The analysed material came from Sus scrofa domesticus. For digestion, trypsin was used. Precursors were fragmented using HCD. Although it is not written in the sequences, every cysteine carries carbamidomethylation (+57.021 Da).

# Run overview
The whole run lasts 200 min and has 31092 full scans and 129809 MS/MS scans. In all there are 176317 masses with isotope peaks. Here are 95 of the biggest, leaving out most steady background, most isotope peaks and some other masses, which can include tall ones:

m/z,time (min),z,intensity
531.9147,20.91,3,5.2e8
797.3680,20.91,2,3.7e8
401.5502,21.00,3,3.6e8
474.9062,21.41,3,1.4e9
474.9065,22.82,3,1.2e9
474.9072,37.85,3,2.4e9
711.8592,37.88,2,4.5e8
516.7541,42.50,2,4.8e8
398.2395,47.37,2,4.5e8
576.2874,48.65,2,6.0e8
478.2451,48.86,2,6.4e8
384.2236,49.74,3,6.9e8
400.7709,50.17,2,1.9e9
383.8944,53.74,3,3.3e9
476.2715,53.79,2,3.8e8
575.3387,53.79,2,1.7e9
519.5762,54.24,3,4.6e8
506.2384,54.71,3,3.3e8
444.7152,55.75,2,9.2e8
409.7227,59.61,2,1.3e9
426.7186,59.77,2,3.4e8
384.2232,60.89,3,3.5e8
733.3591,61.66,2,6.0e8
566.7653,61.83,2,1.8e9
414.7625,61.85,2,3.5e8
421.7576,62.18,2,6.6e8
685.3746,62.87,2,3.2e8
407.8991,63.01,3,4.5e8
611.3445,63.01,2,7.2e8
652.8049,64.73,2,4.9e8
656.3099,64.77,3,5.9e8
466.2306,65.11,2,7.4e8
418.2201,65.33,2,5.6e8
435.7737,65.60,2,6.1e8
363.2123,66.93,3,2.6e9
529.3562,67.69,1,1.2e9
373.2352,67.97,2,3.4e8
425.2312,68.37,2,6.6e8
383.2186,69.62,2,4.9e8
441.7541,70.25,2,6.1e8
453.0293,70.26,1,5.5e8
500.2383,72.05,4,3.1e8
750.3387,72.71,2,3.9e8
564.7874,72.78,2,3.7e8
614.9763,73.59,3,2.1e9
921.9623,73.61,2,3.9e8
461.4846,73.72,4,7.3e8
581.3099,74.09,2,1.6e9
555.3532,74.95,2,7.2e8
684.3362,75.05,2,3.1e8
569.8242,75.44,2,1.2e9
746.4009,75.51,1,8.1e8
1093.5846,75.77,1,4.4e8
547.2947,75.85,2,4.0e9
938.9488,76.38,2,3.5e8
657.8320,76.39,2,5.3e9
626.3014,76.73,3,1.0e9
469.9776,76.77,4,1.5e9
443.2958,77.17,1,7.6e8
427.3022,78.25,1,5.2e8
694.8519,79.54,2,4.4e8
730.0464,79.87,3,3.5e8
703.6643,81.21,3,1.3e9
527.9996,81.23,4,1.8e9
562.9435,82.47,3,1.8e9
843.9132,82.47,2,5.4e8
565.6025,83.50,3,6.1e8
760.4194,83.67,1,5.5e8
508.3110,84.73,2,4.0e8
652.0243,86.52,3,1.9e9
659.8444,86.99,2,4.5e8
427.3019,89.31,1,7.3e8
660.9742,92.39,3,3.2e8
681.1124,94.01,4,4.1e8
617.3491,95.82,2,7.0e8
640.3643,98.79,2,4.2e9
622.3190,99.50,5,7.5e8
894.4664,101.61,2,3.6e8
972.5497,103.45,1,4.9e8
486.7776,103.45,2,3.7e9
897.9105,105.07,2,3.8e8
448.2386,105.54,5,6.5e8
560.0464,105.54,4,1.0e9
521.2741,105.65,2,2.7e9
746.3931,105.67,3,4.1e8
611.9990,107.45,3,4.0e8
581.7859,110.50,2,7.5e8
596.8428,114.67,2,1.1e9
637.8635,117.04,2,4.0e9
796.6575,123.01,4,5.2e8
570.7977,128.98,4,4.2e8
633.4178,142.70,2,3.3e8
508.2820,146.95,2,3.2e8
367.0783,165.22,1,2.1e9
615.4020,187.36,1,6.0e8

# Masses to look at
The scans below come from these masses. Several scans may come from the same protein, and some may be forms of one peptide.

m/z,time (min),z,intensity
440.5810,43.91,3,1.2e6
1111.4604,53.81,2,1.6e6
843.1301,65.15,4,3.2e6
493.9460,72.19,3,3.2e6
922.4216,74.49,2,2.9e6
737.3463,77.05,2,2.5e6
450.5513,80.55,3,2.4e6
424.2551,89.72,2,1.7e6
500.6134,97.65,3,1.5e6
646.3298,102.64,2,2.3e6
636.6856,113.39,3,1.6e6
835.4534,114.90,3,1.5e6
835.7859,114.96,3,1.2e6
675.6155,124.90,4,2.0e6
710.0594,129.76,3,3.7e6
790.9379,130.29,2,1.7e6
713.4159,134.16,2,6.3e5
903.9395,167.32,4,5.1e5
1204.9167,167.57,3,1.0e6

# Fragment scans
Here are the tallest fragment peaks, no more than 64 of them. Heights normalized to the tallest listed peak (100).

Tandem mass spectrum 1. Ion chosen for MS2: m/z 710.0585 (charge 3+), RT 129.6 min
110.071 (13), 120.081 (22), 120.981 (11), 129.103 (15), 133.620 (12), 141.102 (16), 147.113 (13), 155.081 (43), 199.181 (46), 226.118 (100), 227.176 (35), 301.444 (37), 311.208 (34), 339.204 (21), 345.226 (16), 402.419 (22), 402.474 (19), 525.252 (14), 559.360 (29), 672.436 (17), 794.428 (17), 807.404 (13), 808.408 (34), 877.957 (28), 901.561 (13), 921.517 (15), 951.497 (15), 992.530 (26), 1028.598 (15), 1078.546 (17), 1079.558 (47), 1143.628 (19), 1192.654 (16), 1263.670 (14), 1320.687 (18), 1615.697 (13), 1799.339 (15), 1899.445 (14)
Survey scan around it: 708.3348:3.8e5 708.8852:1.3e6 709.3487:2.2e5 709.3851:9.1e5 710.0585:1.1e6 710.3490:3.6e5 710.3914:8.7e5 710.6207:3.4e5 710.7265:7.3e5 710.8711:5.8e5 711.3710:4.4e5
Peak labels:
345.226,y3
559.360,y5
672.436,y6
1028.598,y9
1143.628,y10
877.957,y16^2
951.497,y17^2
227.176,b2
199.181,a2
120.081,F immonium
Proposed sequence: IIFPAAEDKDQDLITIIGR
Estimated confidence: very likely
Source protein: Vigilin (HDLBP, A0A0B8S073)

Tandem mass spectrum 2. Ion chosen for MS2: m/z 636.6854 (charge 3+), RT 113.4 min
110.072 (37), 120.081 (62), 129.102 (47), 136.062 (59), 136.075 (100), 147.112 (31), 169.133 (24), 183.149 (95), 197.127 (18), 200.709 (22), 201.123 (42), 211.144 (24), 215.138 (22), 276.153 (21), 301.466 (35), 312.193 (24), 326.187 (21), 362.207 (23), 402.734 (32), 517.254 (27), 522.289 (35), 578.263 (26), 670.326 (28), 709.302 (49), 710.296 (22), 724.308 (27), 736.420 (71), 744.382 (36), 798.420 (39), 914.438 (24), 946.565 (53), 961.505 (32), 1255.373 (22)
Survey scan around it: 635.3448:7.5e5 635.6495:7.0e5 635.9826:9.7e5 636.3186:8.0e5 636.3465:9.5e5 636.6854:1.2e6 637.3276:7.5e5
Peak labels: no ion series assigned
Proposed sequence: unidentified

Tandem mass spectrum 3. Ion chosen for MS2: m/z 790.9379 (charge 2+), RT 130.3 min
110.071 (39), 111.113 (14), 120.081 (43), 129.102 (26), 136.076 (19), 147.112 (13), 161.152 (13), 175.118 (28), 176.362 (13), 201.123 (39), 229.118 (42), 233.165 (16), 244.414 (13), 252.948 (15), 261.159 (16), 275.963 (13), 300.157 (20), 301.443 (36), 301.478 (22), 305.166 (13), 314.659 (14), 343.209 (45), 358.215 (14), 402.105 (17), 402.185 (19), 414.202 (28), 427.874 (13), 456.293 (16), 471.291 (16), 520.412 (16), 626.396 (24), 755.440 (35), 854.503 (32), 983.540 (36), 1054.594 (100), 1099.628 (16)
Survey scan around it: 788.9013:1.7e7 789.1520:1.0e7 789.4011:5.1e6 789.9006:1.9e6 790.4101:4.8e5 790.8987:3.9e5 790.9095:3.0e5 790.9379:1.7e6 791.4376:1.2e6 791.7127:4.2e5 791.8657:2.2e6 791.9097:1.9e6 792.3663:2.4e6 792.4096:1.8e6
Peak labels:
175.118,y1
343.209,y3
456.293,y4
626.396,y6
755.440,y7
854.503,y8
983.540,y9
1054.594,y10
229.118,b2
300.157,b3
414.202,b4
201.123,a2
Proposed sequence: DLANIAEVEVAIPAR
Estimated confidence: near certain
Source protein: Vigilin (HDLBP, A0A0B8S073)

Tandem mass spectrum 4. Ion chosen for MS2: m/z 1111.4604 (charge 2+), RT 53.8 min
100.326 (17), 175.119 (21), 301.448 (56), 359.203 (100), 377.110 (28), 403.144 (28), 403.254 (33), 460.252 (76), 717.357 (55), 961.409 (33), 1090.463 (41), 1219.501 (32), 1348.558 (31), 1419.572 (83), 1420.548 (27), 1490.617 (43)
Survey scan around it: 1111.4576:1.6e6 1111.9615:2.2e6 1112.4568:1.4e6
Peak labels:
175.119,y1
359.203,y3
460.252,y4
717.357,y6
961.409,y8
1090.463,y9
1219.501,y10
1348.558,y11
1419.572,y12
1490.617,y13
377.110,SEC internal
Proposed sequence: LSECNQAAEEEEDQETPSR
Estimated confidence: near certain
Source protein: Apoptotic chromatin condensation inducer in the nucleus (ACIN1, A0A8D1QGH8)

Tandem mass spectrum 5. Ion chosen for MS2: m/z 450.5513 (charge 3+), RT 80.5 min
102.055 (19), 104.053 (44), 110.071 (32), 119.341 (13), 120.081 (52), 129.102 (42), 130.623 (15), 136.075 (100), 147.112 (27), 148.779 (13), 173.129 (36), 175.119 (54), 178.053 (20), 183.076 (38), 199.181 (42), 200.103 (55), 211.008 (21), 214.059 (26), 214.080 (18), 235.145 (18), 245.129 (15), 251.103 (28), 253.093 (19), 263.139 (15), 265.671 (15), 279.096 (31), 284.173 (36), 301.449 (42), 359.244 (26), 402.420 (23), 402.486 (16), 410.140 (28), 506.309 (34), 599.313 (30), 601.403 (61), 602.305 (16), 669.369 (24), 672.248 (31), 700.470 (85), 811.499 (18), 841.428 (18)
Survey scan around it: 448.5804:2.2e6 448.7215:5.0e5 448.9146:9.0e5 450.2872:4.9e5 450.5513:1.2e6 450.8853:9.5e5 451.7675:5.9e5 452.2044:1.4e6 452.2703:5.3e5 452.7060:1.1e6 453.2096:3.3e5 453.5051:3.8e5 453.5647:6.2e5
Peak labels:
147.112,y1
284.173,y2
200.103,y3^2
599.313,y5
841.428,y7
410.140,b3
129.102,y1-H2O
102.055,E immonium
104.053,M immonium
110.071,H immonium
136.075,Y immonium
Proposed sequence: MDYVEISIDHK
Estimated confidence: near certain
Source protein: Vigilin (HDLBP, A0A0B8S073)

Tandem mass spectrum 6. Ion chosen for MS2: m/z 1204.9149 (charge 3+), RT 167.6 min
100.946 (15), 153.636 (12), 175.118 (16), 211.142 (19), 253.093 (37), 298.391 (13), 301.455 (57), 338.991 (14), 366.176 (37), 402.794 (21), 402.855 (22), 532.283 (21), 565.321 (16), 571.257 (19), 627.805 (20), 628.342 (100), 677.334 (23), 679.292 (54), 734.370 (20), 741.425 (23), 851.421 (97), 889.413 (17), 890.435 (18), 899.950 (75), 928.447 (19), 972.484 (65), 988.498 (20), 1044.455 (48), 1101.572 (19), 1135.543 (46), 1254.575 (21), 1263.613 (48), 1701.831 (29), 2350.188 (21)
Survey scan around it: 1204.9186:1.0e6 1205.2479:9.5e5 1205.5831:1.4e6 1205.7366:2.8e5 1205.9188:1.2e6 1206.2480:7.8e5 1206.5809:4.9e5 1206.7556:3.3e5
Peak labels:
175.118,y1
628.342,y5
741.425,y6
972.484,y8
1135.543,y9
1263.613,y10
1701.831,y14
851.421,y14^2
899.950,y15^2
928.447,y16^2
253.093,b2
366.176,b3
1044.455,b9
571.257,b10^2
627.805,b11^2
677.334,b12^2
211.142,LP internal
679.292,PPPEEE internal
Proposed sequence: DHLPPPEEEPLVLMCGPPPMIQYACLPNLER
Estimated confidence: near certain
Source protein: NADH-cytochrome b5 reductase 3 (CYB5R3, P83686)

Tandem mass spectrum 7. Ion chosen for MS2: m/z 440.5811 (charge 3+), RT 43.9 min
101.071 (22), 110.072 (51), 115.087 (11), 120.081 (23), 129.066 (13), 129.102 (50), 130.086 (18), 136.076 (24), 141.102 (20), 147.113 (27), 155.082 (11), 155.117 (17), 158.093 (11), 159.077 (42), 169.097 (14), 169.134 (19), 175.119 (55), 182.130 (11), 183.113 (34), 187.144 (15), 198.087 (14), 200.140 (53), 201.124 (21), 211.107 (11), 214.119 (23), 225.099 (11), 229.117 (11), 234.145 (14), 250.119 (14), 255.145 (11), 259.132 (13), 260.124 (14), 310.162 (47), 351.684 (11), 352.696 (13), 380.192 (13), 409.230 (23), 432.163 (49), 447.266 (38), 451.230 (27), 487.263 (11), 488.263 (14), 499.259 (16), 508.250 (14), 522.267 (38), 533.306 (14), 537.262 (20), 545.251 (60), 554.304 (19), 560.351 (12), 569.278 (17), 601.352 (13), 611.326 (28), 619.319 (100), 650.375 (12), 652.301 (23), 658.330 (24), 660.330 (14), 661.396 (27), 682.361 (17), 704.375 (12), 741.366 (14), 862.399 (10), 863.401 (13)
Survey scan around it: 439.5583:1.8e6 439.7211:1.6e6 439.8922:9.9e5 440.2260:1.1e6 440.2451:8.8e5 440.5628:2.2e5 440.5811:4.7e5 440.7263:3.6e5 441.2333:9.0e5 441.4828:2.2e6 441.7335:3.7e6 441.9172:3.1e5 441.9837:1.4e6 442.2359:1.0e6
Peak labels:
147.113,y1
447.266,y4
560.351,y5
661.396,y6
432.163,b3
545.251,b4
658.330,b5
380.192,b6^2
129.102,y1-H2O
130.086,y1-NH3
741.366,b6-H2O
Proposed sequence: RCDIITISGRK as its M+1 isotope
Estimated confidence: near certain
Source protein: Vigilin (HDLBP, A0A0B8S073)

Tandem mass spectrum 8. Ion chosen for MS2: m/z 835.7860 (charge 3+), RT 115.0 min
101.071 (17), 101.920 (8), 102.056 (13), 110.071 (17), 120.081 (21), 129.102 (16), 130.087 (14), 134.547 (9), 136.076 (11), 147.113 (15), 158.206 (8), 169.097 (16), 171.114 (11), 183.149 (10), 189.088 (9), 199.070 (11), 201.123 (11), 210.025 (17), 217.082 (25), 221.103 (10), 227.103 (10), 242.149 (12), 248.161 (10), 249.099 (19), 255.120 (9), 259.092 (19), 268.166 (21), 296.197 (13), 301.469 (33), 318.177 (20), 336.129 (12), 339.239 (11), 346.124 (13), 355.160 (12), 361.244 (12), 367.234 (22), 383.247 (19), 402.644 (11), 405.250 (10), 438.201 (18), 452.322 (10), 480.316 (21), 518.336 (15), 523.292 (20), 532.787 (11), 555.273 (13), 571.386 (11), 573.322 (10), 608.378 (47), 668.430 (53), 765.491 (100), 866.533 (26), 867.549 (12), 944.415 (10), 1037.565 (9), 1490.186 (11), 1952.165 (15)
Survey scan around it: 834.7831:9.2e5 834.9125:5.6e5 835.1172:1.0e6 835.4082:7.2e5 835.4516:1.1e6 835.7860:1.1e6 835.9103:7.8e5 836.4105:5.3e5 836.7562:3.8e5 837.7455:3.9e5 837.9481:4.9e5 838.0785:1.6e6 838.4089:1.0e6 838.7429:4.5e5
Peak labels:
147.113,y1
248.161,y2
361.244,y3
571.386,y5
668.430,y6
765.491,y7
383.247,y7^2
866.533,y8
169.097,b2
268.166,b3
367.234,b4
480.316,b5
608.378,b6
129.102,y1-H2O
130.087,y1-NH3
339.239,a4
452.322,a5
296.197,PVV internal
346.124,SEE internal
355.160,QPE internal
405.250,PPPL internal
518.336,PPPLL internal
555.273,PEQTV internal
101.071,Q immonium
102.056,E immonium
Proposed sequence: APVVLQPEQTVSEEETPPPLLTK as its M+3 isotope
Estimated confidence: near certain
Source protein: Apoptotic chromatin condensation inducer in the nucleus (ACIN1, A0A8D1QGH8)

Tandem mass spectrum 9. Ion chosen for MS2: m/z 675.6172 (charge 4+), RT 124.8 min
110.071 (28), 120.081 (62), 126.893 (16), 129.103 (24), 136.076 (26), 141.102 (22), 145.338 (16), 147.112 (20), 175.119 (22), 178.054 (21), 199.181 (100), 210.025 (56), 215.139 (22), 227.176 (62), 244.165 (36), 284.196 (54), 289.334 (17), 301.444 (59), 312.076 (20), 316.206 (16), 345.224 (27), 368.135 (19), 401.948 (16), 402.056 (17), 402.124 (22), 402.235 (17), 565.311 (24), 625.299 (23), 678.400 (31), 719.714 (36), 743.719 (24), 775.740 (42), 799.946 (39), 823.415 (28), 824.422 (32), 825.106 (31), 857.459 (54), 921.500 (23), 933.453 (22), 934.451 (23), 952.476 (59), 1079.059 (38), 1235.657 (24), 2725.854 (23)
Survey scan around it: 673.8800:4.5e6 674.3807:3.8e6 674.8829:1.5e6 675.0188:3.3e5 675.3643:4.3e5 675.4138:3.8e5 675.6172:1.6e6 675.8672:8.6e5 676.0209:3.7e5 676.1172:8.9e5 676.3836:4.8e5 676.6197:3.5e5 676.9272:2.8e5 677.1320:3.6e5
Peak labels:
175.119,y1
345.224,y3
678.400,y12^2
799.946,y14^2
857.459,y15^2
921.500,y16^2
1079.059,y19^2
719.714,y19^3
775.740,y21^3
227.176,b2
199.181,a2
215.139,IT internal
284.196,IIG internal
120.081,F immonium
Proposed sequence: IIFPAAEDKDQDLITIIGREDAVR as its M+1 isotope
Estimated confidence: very likely
Source protein: Vigilin (HDLBP, A0A0B8S073)

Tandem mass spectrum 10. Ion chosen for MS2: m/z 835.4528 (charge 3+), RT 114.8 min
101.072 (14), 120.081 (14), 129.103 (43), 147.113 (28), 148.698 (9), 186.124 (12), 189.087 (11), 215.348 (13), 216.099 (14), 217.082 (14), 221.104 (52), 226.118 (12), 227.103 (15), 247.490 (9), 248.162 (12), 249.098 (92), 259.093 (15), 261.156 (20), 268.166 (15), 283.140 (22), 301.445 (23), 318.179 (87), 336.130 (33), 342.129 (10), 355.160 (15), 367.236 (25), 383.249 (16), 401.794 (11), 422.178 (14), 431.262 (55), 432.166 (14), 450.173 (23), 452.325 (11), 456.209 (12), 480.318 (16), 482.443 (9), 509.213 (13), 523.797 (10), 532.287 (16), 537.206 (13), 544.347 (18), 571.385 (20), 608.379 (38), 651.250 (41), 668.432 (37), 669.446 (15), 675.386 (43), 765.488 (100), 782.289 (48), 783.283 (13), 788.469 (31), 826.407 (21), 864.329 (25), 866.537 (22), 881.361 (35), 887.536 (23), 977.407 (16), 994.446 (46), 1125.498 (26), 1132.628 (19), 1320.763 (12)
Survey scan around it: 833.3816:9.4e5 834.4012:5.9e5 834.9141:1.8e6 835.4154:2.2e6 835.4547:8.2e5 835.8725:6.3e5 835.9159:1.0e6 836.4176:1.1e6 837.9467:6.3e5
Peak labels:
147.113,y1
248.162,y2
571.385,y5
668.432,y6
765.488,y7
383.249,y7^2
866.537,y8
268.166,b3
367.236,b4
480.318,b5
608.379,b6
129.103,y1-H2O
452.325,a5
355.160,QPE internal
456.209,PEQT internal
101.072,Q immonium
Proposed sequence: APVVLQPEQTVSEEETPPPLLTK as its M+2 isotope
Estimated confidence: very likely
Source protein: Apoptotic chromatin condensation inducer in the nucleus (ACIN1, A0A8D1QGH8)

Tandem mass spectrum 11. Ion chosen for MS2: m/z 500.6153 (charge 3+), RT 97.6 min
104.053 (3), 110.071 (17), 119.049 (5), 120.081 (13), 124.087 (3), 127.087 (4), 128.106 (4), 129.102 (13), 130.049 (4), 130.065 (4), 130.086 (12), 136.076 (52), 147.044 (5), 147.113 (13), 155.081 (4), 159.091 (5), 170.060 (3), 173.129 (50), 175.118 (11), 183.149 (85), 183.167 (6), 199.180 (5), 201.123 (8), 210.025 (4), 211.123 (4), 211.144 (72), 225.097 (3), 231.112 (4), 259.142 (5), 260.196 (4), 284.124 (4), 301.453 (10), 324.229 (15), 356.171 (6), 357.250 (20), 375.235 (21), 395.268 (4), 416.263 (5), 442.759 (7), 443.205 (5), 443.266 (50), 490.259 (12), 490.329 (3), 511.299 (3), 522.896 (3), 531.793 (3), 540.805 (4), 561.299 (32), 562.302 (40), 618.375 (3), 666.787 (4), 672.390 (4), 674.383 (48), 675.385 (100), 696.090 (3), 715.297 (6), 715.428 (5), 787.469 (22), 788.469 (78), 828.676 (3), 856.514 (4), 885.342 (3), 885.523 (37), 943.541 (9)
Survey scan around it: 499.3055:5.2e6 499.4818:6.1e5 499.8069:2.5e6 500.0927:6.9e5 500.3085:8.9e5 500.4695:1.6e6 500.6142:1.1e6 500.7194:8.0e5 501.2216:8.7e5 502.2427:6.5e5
Peak labels:
147.113,y1
260.196,y2
357.250,y3
672.390,y6
856.514,y8
943.541,y9
540.805,y10^2
201.123,b2
129.102,y1-H2O
130.086,y1-NH3
531.793,y10-H2O^2
173.129,a2
110.071,H immonium
120.081,F immonium
Proposed sequence: SIAFHSAISLDPIK as its M+1 isotope
Estimated confidence: very likely
Source protein: Serine-threonine kinase receptor-associated protein (STRAP, A0A8D2C8Q0)

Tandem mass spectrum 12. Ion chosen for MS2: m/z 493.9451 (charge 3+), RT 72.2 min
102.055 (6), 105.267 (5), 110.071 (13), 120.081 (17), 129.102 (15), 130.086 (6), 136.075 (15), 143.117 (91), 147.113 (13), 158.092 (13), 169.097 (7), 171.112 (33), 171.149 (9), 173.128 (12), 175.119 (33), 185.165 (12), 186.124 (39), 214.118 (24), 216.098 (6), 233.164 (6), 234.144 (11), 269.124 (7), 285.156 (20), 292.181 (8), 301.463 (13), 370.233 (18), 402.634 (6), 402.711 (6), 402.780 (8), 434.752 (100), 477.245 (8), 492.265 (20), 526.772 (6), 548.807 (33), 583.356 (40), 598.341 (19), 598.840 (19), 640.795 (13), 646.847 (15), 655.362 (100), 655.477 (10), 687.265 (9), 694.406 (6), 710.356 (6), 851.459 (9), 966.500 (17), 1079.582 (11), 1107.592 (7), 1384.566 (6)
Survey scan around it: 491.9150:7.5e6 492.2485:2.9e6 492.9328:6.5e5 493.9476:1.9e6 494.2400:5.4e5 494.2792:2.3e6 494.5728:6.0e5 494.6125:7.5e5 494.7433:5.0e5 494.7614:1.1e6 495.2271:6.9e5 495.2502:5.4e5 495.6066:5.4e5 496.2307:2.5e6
Peak labels:
175.119,y1
583.356,y5
292.181,y5^2
370.233,y6^2
434.752,y7^2
492.265,y8^2
548.807,y9^2
598.341,y10^2
655.362,y11^2
171.112,b2
285.156,b3
158.092,y1-NH3
186.124,y3-H2O^2
966.500,y8-NH3
1079.582,y9-NH3
646.847,y11-NH3^2
143.117,a2
214.118,VN internal
102.055,E immonium
598.840,y10^2 M+1
Proposed sequence: AVNVIDERPPTIR
Estimated confidence: near certain
Source protein: Apoptotic chromatin condensation inducer in the nucleus (ACIN1, A0A8D1QGH8)

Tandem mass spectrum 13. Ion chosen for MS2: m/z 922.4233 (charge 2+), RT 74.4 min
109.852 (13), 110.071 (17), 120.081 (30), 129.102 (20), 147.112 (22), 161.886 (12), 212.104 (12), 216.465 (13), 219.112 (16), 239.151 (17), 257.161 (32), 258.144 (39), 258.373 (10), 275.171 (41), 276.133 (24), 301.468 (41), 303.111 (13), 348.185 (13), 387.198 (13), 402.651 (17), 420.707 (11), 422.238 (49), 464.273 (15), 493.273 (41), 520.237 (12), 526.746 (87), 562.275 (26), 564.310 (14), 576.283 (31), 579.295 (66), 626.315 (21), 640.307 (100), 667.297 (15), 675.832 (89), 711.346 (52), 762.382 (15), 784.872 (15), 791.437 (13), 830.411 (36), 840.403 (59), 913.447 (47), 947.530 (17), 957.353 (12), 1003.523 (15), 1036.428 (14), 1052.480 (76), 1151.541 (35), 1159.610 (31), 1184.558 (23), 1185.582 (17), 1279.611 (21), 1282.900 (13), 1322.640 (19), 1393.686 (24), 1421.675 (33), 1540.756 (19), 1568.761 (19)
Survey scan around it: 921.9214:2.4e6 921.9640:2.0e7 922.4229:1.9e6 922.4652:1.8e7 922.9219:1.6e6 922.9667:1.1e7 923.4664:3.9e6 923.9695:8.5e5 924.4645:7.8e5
Peak labels:
147.112,y1
348.185,y3
830.411,y8
1184.558,y11
1540.756,y14
303.111,b3
129.102,y1-H2O
Proposed sequence: AACLENPQEPAGAWSNK as its M+1 isotope
Estimated confidence: likely
Source protein: Vigilin (HDLBP, A0A0B8S073), if the peptide is right

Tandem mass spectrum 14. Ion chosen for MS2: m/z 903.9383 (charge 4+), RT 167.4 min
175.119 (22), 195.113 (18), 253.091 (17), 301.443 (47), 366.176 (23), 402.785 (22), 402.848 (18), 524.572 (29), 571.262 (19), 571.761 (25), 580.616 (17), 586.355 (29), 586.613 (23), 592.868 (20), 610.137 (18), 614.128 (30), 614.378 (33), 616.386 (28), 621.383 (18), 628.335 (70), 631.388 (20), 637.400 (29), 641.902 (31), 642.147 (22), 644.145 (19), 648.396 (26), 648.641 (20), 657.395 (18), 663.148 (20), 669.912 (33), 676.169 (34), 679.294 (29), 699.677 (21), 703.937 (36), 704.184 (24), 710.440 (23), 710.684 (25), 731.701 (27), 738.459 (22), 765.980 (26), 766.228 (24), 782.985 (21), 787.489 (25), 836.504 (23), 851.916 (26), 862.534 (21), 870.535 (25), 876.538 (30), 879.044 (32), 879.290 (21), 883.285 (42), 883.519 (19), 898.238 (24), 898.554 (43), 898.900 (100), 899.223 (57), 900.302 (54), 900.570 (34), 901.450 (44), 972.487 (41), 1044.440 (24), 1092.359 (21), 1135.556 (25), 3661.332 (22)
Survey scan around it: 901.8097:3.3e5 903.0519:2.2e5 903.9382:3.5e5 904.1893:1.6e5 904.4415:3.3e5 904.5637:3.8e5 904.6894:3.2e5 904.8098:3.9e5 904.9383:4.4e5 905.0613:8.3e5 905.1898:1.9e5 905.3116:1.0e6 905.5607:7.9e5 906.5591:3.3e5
The same neutral mass as scan 6, in a different charge state and at about the same time. The peaks in common include that scan's b2, b3, b10^2, y1, y5, y8 and y9.
Peak labels:
175.119,y1
628.335,y5
901.450,y7
972.487,y8
1135.556,y9
253.091,b2
366.176,b3
571.262,b10^2
571.761,b10^2 M+1
Proposed sequence: DHLPPPEEEPLVLMCGPPPMIQYACLPNLER
Estimated confidence: very likely
Source protein: NADH-cytochrome b5 reductase 3 (CYB5R3, P83686)

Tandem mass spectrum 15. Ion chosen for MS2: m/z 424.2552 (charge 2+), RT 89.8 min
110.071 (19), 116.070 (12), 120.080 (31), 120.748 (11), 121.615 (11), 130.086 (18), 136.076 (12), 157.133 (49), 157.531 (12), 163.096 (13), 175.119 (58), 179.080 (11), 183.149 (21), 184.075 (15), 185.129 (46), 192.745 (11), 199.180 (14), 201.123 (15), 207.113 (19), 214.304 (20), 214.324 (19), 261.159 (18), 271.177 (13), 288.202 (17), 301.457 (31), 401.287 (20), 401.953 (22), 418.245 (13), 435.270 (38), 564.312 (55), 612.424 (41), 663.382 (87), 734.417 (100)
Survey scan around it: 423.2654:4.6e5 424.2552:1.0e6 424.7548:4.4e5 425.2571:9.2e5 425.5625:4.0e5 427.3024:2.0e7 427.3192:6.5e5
Peak labels:
175.119,y1
288.202,y2
435.270,y3
564.312,y4
663.382,y5
734.417,y6
185.129,b2
271.177,y2-NH3
418.245,y3-NH3
157.133,a2
261.159,FL internal
120.080,F immonium
Proposed sequence: IAVEFLR
Estimated confidence: near certain
Source protein: COMM domain-containing protein 2 (A0A480M9T9)

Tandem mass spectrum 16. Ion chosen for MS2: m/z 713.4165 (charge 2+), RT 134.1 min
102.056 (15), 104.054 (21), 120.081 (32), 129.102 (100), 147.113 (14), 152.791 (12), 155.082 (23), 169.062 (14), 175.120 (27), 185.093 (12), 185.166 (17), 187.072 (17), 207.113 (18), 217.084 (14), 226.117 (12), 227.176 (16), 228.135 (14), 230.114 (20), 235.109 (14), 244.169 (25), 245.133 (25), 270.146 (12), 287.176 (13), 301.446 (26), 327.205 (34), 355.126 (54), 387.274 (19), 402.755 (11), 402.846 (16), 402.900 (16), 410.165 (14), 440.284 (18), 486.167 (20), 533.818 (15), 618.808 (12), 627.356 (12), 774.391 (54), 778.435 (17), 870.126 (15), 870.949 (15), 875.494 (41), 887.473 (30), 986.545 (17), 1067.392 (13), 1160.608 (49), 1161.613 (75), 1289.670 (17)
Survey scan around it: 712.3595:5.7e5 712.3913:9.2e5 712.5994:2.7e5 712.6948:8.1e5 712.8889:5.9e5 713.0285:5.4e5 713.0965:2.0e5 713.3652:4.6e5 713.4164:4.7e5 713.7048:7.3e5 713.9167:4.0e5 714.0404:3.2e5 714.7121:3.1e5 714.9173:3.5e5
Peak labels:
175.120,y1
774.391,y7
887.473,y8
986.545,y9
327.205,b3
440.284,b4
185.166,a2
104.054,M immonium
Proposed sequence: VLNLVLPNMSLGR
Estimated confidence: very likely
Source protein: Monoglyceride lipase (MGLL, A0A4X1TW10)

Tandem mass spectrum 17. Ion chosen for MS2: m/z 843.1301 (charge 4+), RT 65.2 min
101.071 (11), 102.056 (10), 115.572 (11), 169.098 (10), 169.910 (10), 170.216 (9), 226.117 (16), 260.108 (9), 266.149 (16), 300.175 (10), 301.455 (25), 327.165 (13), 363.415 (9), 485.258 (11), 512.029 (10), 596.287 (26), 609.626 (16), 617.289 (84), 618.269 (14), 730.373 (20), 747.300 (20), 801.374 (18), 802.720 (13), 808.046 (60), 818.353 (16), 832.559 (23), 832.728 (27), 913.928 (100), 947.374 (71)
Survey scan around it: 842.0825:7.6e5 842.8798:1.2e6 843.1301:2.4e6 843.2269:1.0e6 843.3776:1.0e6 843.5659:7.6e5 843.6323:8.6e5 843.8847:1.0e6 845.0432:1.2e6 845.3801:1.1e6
Peak labels:
617.289,y5
730.373,y6
801.374,y14^2
913.928,y16^2
609.626,y16^3
808.046,y22^3
747.300,b6
947.374,b8
169.098,PA internal
226.117,QP internal
260.108,MQ internal
266.149,PPA internal
327.165,PQT internal
596.287,PPAAMQ internal
101.071,Q immonium
102.056,E immonium
Proposed sequence: KCEAEEAEPPAAMQPQTSETQTSHLPESER as its M+1 isotope
Estimated confidence: toss-up
Source protein: Apoptotic chromatin condensation inducer in the nucleus (ACIN1, A0A8D1QGH8), if the peptide is right

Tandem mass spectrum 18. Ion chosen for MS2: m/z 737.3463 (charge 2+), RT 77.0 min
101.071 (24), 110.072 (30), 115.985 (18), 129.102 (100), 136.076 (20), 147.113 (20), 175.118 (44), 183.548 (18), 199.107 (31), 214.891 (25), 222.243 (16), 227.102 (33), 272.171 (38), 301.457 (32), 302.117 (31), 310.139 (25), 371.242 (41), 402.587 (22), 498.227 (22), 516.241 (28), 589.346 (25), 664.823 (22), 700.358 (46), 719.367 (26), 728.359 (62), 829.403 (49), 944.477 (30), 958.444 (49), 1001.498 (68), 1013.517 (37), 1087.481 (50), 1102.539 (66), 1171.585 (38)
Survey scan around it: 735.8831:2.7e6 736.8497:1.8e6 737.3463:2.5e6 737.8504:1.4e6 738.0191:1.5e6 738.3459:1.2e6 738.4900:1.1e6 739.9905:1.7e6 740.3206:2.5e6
Peak labels:
175.118,y1
272.171,y2
700.358,y6
829.403,y7
958.444,y8
1087.481,y9
516.241,b4
498.227,b4-H2O
101.071,Q immonium
Proposed sequence: [-17.0265]-QFKEEEGEEIPR
Estimated confidence: near certain
Source protein: Apoptotic chromatin condensation inducer in the nucleus (ACIN1, A0A8D1QGH8)

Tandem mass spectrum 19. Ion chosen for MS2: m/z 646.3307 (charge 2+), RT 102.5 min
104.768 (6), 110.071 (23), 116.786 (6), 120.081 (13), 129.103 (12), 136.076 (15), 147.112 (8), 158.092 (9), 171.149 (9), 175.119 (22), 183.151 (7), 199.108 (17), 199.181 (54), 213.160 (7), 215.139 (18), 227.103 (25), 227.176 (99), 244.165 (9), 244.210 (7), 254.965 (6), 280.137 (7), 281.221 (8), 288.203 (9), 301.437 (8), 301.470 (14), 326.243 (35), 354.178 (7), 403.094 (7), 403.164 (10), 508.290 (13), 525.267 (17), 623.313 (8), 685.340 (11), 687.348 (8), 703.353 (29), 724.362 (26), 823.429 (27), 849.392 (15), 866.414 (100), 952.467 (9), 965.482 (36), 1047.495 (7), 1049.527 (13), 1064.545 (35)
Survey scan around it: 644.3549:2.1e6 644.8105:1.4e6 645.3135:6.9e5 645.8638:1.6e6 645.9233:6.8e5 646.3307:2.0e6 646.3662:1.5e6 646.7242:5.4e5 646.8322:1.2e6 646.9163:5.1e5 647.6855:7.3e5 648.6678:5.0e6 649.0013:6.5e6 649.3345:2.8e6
Peak labels:
175.119,y1
508.290,y4
623.313,y5
724.362,y6
823.429,y7
952.467,y8
1049.527,y9
525.267,y9^2
158.092,y1-NH3
215.139,a2
120.081,F immonium
Proposed sequence: ELPEVTDSVFR
Estimated confidence: near certain
Source protein: Monoglyceride lipase (MGLL, A0A4X1TW10)

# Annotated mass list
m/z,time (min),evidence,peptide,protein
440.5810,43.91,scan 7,RCDIITISGRK as its M+1 isotope,HDLBP
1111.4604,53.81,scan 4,LSECNQAAEEEEDQETPSR,ACIN1
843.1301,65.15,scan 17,KCEAEEAEPPAAMQPQTSETQTSHLPESER as its M+1 isotope (uncertain),"ACIN1, if the peptide is right"
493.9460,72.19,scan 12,AVNVIDERPPTIR,ACIN1
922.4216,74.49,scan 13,AACLENPQEPAGAWSNK as its M+1 isotope (uncertain),"HDLBP, if the peptide is right"
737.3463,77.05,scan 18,[-17.0265]-QFKEEEGEEIPR,ACIN1
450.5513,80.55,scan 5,MDYVEISIDHK,HDLBP
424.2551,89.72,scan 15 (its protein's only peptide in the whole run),IAVEFLR,COMM domain-containing protein 2 (A0A480M9T9) (rests on one peptide)
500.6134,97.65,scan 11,SIAFHSAISLDPIK as its M+1 isotope,STRAP
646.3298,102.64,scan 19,ELPEVTDSVFR,MGLL
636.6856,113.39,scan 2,unknown,-
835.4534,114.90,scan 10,APVVLQPEQTVSEEETPPPLLTK as its M+2 isotope,ACIN1
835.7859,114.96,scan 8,APVVLQPEQTVSEEETPPPLLTK as its M+3 isotope,ACIN1
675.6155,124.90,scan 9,IIFPAAEDKDQDLITIIGREDAVR as its M+1 isotope,HDLBP
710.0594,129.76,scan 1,IIFPAAEDKDQDLITIIGR,HDLBP
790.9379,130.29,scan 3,DLANIAEVEVAIPAR,HDLBP
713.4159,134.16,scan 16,VLNLVLPNMSLGR,MGLL
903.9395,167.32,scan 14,DHLPPPEEEPLVLMCGPPPMIQYACLPNLER,CYB5R3
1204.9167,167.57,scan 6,DHLPPPEEEPLVLMCGPPPMIQYACLPNLER,CYB5R3

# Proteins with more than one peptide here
- Scans 1, 3, 5, 7 and 9: 5 peptides of Vigilin (HDLBP, A0A0B8S073). These scans cover residues 435-445, 649-663, 761-784 and 947-957 of its 1268 residues. Scan 13 may belong here too.
- Scans 4, 8, 10, 12 and 18: 4 peptides of Apoptotic chromatin condensation inducer in the nucleus (ACIN1, A0A8D1QGH8). These scans cover residues 238-256, 301-312, 315-327 and 399-421 of its 1333 residues. Scan 17 may belong here too.
- Scans 16 and 19: 2 peptides of Monoglyceride lipase (MGLL, A0A4X1TW10). These scans cover residues 319-331 and 427-437 of its 456 residues.